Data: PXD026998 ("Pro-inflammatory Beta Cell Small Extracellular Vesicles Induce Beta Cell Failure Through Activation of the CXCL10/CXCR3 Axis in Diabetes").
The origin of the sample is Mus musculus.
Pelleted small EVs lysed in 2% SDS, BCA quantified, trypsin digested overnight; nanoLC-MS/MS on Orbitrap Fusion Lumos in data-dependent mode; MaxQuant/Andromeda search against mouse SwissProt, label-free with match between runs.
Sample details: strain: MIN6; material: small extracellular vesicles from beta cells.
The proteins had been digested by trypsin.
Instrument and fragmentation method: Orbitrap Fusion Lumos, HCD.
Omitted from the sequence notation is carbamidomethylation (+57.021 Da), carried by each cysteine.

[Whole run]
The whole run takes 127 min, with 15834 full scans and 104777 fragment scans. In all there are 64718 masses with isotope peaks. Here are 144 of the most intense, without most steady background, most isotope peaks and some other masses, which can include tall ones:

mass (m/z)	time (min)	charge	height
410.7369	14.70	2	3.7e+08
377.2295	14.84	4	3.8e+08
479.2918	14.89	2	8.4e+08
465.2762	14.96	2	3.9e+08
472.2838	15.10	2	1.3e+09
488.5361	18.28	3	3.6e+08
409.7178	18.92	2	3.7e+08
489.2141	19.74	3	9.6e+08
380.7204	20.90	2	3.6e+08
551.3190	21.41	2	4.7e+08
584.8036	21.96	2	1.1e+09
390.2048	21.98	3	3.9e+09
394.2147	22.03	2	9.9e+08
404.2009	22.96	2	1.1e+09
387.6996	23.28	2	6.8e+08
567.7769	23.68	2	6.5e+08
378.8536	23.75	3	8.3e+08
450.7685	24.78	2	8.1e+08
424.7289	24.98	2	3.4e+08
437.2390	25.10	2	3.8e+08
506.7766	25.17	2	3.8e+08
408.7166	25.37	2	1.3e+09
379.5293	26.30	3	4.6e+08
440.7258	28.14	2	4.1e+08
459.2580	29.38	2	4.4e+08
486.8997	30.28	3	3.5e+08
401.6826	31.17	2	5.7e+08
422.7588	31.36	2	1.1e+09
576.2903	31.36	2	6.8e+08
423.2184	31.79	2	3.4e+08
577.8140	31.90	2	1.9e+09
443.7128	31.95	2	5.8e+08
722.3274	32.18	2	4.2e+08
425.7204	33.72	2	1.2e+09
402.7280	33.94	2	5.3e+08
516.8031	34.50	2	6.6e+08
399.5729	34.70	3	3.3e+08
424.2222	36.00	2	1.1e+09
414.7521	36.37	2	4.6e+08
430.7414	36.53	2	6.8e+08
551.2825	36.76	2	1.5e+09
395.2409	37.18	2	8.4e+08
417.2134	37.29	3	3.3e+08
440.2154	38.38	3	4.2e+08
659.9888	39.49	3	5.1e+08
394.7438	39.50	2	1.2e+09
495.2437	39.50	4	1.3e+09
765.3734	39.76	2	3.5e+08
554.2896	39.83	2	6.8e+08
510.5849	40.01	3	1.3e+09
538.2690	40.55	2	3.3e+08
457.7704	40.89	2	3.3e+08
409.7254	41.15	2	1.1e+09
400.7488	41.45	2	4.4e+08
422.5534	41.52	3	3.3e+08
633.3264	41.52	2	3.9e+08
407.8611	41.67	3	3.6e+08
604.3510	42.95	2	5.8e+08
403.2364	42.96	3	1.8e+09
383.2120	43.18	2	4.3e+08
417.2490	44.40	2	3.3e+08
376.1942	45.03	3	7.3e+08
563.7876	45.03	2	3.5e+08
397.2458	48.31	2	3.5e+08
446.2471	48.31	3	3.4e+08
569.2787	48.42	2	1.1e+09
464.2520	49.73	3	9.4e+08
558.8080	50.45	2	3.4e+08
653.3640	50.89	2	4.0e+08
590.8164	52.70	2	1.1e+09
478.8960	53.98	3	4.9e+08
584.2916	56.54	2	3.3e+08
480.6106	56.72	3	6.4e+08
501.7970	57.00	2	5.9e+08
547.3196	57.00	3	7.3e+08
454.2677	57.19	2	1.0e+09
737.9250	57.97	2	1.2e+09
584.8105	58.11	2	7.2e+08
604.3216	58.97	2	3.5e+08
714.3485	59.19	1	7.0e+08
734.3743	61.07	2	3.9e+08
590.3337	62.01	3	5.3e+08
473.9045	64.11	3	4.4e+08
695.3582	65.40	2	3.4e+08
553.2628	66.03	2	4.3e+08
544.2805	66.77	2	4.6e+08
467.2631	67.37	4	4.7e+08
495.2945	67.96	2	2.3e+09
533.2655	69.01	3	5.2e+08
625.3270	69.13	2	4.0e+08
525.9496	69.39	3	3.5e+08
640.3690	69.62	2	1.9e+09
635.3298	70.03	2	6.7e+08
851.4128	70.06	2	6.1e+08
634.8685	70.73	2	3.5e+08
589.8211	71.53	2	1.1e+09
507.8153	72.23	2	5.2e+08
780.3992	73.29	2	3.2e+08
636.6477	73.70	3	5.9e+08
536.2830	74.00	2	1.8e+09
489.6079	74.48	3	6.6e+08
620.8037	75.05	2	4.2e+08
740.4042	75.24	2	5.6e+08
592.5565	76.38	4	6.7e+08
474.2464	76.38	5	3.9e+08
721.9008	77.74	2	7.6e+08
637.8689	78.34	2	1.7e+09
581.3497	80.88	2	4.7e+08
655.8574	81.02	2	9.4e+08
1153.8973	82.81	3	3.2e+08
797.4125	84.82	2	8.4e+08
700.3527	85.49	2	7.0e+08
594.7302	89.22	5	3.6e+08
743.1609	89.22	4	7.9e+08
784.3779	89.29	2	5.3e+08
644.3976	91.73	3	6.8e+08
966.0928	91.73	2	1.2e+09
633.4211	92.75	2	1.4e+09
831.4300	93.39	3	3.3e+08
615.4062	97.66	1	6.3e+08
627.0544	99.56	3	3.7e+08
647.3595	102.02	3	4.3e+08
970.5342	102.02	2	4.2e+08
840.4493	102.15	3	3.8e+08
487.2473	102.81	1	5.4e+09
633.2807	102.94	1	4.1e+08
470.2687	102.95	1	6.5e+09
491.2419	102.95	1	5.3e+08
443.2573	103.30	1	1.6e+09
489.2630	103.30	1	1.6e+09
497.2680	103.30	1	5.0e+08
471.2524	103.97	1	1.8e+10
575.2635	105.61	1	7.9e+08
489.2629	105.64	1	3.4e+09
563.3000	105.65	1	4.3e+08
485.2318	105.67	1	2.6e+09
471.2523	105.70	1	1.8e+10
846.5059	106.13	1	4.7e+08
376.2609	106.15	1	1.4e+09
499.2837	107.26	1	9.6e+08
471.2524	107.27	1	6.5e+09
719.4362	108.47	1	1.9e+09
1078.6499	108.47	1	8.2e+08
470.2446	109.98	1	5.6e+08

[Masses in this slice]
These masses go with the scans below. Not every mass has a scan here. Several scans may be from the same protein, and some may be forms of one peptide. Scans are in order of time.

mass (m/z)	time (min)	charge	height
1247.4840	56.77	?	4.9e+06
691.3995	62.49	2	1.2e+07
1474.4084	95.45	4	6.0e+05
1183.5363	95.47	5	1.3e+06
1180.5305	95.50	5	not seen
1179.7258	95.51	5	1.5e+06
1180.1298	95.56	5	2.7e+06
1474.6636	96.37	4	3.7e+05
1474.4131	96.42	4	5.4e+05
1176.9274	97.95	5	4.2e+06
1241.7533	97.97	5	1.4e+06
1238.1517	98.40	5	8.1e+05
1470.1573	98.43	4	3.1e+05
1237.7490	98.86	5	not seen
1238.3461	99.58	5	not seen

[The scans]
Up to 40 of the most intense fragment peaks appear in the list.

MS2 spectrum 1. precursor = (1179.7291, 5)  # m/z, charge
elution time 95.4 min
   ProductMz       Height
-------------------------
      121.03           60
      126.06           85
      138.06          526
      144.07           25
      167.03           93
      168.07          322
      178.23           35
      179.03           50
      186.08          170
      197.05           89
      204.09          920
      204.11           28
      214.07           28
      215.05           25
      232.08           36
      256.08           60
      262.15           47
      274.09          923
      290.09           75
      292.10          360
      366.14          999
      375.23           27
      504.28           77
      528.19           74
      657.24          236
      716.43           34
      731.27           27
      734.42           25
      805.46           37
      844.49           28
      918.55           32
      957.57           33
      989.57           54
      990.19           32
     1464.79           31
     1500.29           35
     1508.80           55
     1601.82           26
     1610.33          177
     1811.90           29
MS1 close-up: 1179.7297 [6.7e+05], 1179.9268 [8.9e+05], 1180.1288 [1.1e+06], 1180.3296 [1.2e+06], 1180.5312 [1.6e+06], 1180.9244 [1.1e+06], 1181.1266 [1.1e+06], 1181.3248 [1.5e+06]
Putative peptide: VVHAVEVALATFNAESNGSYLQLVEISR with an N-glycan of about 2878 Da, composition not settled (high, 90%)
Assigned peaks: HexHexNAc = 366.14; NeuAc-H2O = 274.09; HexNAc = 204.09; HexNAc fragment = 138.06; NeuAc = 292.10; HexNAc-2H2O = 168.07; HexHexNAcNeuAc = 657.24; Y1++ = 1610.33; HexNAc-H2O = 186.08; y4 = 504.28; Hex2HexNAc = 528.19; Y0++ = 1508.80; b10 = 989.57; y2 = 262.15; b8 = 805.46; y6 = 716.43; y8 = 957.57; b9 = 918.55; y7 = 844.49; y3 = 375.23; b7 = 734.42; HexNAc fragment = 144.07

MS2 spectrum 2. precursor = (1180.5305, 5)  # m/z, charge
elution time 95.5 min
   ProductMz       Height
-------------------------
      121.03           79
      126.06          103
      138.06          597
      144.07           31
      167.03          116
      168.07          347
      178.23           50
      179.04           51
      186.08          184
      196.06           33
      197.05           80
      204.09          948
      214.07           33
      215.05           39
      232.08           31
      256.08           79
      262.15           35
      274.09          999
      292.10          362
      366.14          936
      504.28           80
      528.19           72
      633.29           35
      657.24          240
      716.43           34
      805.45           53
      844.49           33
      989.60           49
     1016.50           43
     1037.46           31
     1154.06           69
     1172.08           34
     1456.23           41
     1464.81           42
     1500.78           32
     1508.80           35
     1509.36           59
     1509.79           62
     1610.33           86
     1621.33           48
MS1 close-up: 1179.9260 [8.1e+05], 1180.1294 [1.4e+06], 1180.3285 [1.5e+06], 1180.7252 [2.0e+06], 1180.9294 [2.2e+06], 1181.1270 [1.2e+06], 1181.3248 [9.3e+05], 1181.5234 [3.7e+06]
Putative peptide: none found

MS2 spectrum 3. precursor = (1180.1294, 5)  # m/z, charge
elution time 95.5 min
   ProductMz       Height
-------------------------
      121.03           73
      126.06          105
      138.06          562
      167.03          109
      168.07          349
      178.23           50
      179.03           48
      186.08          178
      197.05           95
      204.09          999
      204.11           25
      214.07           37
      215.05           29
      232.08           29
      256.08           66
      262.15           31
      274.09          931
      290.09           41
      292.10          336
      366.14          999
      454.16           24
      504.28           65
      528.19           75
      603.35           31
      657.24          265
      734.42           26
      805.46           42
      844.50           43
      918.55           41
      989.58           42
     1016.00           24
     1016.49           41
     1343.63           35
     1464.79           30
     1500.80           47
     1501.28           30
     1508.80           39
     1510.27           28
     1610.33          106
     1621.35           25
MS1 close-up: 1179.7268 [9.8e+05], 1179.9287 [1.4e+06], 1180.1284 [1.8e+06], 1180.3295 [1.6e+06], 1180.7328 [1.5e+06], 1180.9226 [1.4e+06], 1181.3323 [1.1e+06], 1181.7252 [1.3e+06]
Putative peptide: VVHAVEVALATFNAESNGSYLQLVEISR carrying about 2880 Da of N-glycan of unsettled composition (high, 90%)
Assigned peaks: HexNAc = 204.09; HexHexNAc = 366.14; HexNAc fragment = 138.06; HexNAc-2H2O = 168.07; HexNAc-H2O = 186.08; Y1++ = 1610.33; Hex2HexNAc = 528.19; y4 = 504.28; y7 = 844.50; b10 = 989.58; b8 = 805.46; b9 = 918.55; Y0++ = 1508.80; y2 = 262.15; y5 = 603.35; b7 = 734.42

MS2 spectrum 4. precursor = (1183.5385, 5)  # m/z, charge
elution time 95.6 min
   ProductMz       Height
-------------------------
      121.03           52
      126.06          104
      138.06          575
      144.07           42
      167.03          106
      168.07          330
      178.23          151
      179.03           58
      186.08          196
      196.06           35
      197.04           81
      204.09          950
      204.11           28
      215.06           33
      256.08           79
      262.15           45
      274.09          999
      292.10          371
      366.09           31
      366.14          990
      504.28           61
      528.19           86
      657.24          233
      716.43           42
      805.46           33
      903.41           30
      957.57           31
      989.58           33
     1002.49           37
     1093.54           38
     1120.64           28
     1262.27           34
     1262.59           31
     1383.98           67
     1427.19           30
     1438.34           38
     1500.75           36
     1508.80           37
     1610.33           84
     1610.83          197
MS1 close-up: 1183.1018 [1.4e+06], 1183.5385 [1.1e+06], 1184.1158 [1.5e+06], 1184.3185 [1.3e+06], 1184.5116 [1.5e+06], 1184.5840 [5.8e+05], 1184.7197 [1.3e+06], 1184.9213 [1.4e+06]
Putative peptide: VVHAVEVALATFNAESNGSYLQLVEISR, glycosylated (about 2895 Da of glycan, composition uncertain), taking the precursor as the M+2 isotope peak (high, 90%)
Assigned peaks: NeuAc-H2O = 274.09; HexHexNAc = 366.14; HexNAc = 204.09; HexNAc fragment = 138.06; NeuAc = 292.10; HexNAc-2H2O = 168.07; HexHexNAcNeuAc = 657.24; Y1++ M+1 = 1610.83; HexNAc-H2O = 186.08; Hex2HexNAc = 528.19; Y1++ = 1610.33; y4 = 504.28; y2 = 262.15; HexNAc fragment = 144.07; y6 = 716.43; Y0++ = 1508.80; b10 = 989.58; b8 = 805.46; y8 = 957.57; y9 = 1120.64

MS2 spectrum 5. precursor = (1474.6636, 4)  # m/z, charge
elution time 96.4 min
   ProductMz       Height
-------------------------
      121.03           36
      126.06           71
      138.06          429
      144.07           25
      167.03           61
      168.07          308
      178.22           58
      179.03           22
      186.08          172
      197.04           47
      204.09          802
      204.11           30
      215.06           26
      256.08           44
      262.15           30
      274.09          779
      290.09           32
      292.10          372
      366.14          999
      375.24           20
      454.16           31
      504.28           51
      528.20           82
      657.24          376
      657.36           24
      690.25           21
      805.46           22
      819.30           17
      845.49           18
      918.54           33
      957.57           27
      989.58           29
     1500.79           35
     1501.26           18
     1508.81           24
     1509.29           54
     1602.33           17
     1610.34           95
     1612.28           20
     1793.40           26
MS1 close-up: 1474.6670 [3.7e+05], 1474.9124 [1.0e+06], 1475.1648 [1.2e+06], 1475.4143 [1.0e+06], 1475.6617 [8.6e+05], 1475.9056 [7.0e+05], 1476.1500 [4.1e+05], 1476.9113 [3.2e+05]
Putative peptide: VVHAVEVALATFNAESNGSYLQLVEISR plus an N-glycan near 2879 Da; its composition is open (high, 90%)
Assigned peaks: HexHexNAc = 366.14; HexNAc = 204.09; NeuAc-H2O = 274.09; HexNAc fragment = 138.06; HexHexNAcNeuAc = 657.24; NeuAc = 292.10; HexNAc-2H2O = 168.07; HexNAc-H2O = 186.08; Y1++ = 1610.34; Hex2HexNAc = 528.20; y4 = 504.28; b9 = 918.54; y2 = 262.15; b10 = 989.58; y8 = 957.57; HexNAc fragment = 144.07; Y0++ = 1508.81; b8 = 805.46; y3 = 375.24

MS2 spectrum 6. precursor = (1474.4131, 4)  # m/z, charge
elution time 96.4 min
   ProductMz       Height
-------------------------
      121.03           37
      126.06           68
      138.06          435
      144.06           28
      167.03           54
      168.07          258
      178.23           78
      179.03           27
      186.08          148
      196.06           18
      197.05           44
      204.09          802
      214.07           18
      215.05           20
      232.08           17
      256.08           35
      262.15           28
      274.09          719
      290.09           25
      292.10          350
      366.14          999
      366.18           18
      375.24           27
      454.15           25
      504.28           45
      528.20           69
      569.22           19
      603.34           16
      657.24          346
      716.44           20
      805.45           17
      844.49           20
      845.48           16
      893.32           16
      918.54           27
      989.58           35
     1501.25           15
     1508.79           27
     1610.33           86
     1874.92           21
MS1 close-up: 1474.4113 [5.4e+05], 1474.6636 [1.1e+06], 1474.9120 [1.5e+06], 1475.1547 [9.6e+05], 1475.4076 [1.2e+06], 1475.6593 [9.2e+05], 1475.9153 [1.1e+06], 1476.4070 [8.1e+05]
Putative peptide: VVHAVEVALATFNAESNGSYLQLVEISR plus an N-glycan near 2878 Da; its composition is open (high, 90%)
Assigned peaks: HexHexNAc = 366.14; HexNAc = 204.09; NeuAc-H2O = 274.09; HexNAc fragment = 138.06; NeuAc = 292.10; HexHexNAcNeuAc = 657.24; HexNAc-2H2O = 168.07; HexNAc-H2O = 186.08; Y1++ = 1610.33; Hex2HexNAc = 528.20; y4 = 504.28; b10 = 989.58; y2 = 262.15; HexNAc fragment = 144.06; Y0++ = 1508.79; y3 = 375.24; b9 = 918.54; y6 = 716.44; y7 = 844.49; b8 = 805.45; y5 = 603.34

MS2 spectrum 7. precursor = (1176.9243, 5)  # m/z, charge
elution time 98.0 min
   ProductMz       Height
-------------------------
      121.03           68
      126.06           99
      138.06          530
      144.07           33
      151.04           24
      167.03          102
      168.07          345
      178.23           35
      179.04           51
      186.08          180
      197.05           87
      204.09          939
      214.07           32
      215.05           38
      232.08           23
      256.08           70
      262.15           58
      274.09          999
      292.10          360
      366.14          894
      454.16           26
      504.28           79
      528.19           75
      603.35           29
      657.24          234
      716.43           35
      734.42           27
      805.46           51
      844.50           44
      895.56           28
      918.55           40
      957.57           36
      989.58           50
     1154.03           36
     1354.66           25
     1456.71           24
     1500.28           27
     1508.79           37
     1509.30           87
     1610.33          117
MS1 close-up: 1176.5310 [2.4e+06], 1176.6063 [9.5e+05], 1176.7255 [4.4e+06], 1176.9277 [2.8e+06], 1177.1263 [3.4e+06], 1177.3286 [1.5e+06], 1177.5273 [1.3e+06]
Putative peptide: VVHAVEVALATFNAESNGSYLQLVEISR, glycosylated (about 2864 Da of glycan, composition uncertain) (high, 90%)
Assigned peaks: HexNAc = 204.09; HexHexNAc = 366.14; HexNAc fragment = 138.06; HexNAc-2H2O = 168.07; HexNAc-H2O = 186.08; Y1++ = 1610.33; Y0++ M+1 = 1509.30; y4 = 504.28; Hex2HexNAc = 528.19; y2 = 262.15; b8 = 805.46; b10 = 989.58; y7 = 844.50; b9 = 918.55; Y0++ = 1508.79; y8 = 957.57; y6 = 716.43; HexNAc fragment = 144.07; y5 = 603.35; b7 = 734.42

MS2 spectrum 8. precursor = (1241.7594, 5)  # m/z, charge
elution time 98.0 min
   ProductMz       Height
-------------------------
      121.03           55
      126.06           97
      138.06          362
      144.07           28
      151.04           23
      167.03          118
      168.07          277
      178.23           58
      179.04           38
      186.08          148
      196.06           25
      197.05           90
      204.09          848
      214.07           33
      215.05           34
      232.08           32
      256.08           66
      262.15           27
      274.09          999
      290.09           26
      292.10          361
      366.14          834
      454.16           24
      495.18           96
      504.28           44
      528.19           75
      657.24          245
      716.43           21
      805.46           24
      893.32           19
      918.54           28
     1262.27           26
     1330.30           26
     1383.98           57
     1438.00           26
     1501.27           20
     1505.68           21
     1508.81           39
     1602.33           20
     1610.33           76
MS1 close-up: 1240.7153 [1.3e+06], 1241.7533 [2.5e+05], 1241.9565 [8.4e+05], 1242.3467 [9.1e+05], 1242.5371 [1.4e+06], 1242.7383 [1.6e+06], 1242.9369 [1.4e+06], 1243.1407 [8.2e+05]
Putative peptide: no peptide assigned

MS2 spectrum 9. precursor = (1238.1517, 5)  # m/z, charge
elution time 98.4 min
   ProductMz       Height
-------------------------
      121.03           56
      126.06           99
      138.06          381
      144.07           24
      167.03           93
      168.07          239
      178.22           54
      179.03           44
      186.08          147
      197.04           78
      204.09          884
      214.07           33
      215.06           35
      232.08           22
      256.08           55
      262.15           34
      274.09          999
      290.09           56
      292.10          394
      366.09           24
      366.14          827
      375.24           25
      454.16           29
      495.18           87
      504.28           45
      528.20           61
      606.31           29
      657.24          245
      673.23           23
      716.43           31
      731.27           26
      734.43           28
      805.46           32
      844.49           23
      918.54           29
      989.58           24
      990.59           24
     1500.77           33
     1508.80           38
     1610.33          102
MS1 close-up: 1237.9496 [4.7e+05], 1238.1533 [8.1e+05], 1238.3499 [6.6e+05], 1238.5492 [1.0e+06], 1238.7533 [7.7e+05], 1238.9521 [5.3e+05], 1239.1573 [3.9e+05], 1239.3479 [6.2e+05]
Putative peptide: VVHAVEVALATFNAESNGSYLQLVEISR carrying about 3170 Da of N-glycan of unsettled composition (high, 90%)
Assigned peaks: NeuAc-H2O = 274.09; HexNAc = 204.09; HexHexNAc = 366.14; NeuAc = 292.10; HexNAc fragment = 138.06; HexHexNAcNeuAc = 657.24; HexNAc-2H2O = 168.07; HexNAc-H2O = 186.08; Y1++ = 1610.33; Hex2HexNAc = 528.20; y4 = 504.28; Y0++ = 1508.80; y2 = 262.15; b8 = 805.46; y6 = 716.43; b9 = 918.54; b7 = 734.43; y3 = 375.24; b10 = 989.58; HexNAc fragment = 144.07; y7 = 844.49

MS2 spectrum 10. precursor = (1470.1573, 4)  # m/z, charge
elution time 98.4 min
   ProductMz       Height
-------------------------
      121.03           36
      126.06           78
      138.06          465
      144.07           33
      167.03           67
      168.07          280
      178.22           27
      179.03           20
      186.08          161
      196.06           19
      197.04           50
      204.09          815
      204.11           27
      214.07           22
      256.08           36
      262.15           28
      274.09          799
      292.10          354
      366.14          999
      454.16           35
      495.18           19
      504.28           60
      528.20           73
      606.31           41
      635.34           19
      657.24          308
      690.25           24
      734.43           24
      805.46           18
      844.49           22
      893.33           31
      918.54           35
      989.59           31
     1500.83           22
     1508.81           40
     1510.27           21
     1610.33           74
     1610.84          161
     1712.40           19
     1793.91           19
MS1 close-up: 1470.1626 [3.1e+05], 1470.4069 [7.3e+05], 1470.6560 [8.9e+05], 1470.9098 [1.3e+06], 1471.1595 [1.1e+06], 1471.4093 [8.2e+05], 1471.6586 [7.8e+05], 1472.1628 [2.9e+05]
Putative peptide: VVHAVEVALATFNAESN(+2861.00)GSYLQLVEISR (high, 90%)
Assigned peaks: HexHexNAc = 366.14; HexNAc = 204.09; NeuAc-H2O = 274.09; HexNAc fragment = 138.06; NeuAc = 292.10; HexHexNAcNeuAc = 657.24; HexNAc-2H2O = 168.07; Y1++ M+1 = 1610.84; HexNAc-H2O = 186.08; Y1++ = 1610.33; Hex2HexNAc = 528.20; y4 = 504.28; Y0++ = 1508.81; b9 = 918.54; HexNAc fragment = 144.07; b10 = 989.59; y2 = 262.15; b7 = 734.43; y7 = 844.49; b6 = 635.34; b8 = 805.46

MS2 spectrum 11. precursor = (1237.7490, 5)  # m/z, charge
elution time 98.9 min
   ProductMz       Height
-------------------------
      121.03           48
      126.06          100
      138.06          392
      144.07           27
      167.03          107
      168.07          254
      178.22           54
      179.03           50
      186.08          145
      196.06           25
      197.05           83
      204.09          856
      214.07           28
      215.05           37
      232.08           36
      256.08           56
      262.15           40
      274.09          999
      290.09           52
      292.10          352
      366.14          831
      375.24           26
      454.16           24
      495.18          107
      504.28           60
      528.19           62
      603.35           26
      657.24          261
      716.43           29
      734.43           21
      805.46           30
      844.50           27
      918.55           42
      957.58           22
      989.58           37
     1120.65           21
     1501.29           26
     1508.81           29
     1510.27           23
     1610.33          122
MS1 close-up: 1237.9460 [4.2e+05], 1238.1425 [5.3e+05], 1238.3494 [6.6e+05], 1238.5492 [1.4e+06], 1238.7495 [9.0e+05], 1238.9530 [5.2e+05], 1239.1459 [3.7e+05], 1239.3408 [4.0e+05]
Putative peptide: VVHAVEVALATFNAESNGSYLQLVEISR carrying about 3168 Da of N-glycan of unsettled composition (high, 90%)
Assigned peaks: NeuAc-H2O = 274.09; HexNAc = 204.09; HexHexNAc = 366.14; HexNAc fragment = 138.06; NeuAc = 292.10; HexHexNAcNeuAc = 657.24; HexNAc-2H2O = 168.07; HexNAc-H2O = 186.08; Y1++ = 1610.33; Hex2HexNAc = 528.19; y4 = 504.28; NeuGc-H2O = 290.09; b9 = 918.55; y2 = 262.15; b10 = 989.58; b8 = 805.46; Y0++ = 1508.81; y6 = 716.43; HexNAc fragment = 144.07; y7 = 844.50; y5 = 603.35; y3 = 375.24; y8 = 957.58; b7 = 734.43; y9 = 1120.65

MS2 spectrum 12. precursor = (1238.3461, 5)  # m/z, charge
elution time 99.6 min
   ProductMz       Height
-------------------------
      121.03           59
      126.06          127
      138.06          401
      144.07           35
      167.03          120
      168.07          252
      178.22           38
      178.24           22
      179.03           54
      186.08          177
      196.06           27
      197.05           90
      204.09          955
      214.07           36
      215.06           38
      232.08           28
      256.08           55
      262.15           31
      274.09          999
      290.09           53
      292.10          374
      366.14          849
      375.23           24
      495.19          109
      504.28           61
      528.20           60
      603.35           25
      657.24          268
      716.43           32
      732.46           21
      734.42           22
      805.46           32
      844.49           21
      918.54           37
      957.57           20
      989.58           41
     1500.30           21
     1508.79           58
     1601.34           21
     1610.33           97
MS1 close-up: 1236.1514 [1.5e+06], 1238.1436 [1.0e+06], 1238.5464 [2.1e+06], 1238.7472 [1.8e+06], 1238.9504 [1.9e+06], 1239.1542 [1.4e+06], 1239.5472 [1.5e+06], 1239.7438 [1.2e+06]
Putative peptide: VVHAVEVALATFNAESNGSYLQLVEISR, glycosylated (about 3171 Da of glycan, composition uncertain) (high, 90%)
Assigned peaks: NeuAc-H2O = 274.09; HexNAc = 204.09; HexHexNAc = 366.14; HexNAc fragment = 138.06; NeuAc = 292.10; HexHexNAcNeuAc = 657.24; HexNAc-2H2O = 168.07; HexNAc-H2O = 186.08; Y1++ = 1610.33; y4 = 504.28; Hex2HexNAc = 528.20; Y0++ = 1508.79; b10 = 989.58; b9 = 918.54; HexNAc fragment = 144.07; b8 = 805.46; y6 = 716.43; y2 = 262.15; y5 = 603.35; y3 = 375.23; b7 = 734.42; y7 = 844.49; y8 = 957.57

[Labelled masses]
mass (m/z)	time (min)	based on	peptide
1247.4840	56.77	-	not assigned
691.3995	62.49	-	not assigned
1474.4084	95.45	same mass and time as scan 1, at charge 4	VVHAVEVALATFNAESNGSYLQLVEISR plus an N-glycan near 2878 Da; its composition is open
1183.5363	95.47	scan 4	VVHAVEVALATFNAESNGSYLQLVEISR, glycosylated (about 2895 Da of glycan, composition uncertain), taking the precursor as the M+2 isotope peak
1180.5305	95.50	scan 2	not assigned
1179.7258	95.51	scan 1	VVHAVEVALATFNAESNGSYLQLVEISR, glycosylated (about 2878 Da of glycan, composition uncertain)
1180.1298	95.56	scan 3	VVHAVEVALATFNAESNGSYLQLVEISR, glycosylated (about 2880 Da of glycan, composition uncertain)
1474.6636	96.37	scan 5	VVHAVEVALATFNAESNGSYLQLVEISR, glycosylated (about 2879 Da of glycan, composition uncertain)
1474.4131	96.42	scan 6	VVHAVEVALATFNAESNGSYLQLVEISR with an N-glycan of about 2878 Da, composition not settled
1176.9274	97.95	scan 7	VVHAVEVALATFNAESNGSYLQLVEISR, glycosylated (about 2864 Da of glycan, composition uncertain)
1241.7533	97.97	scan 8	not assigned
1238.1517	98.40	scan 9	VVHAVEVALATFNAESNGSYLQLVEISR, glycosylated (about 3170 Da of glycan, composition uncertain)
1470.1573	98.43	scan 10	VVHAVEVALATFNAESN(+2861.00)GSYLQLVEISR
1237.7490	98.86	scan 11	VVHAVEVALATFNAESNGSYLQLVEISR, glycosylated (about 3168 Da of glycan, composition uncertain)
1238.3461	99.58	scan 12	VVHAVEVALATFNAESNGSYLQLVEISR, glycosylated (about 3171 Da of glycan, composition uncertain)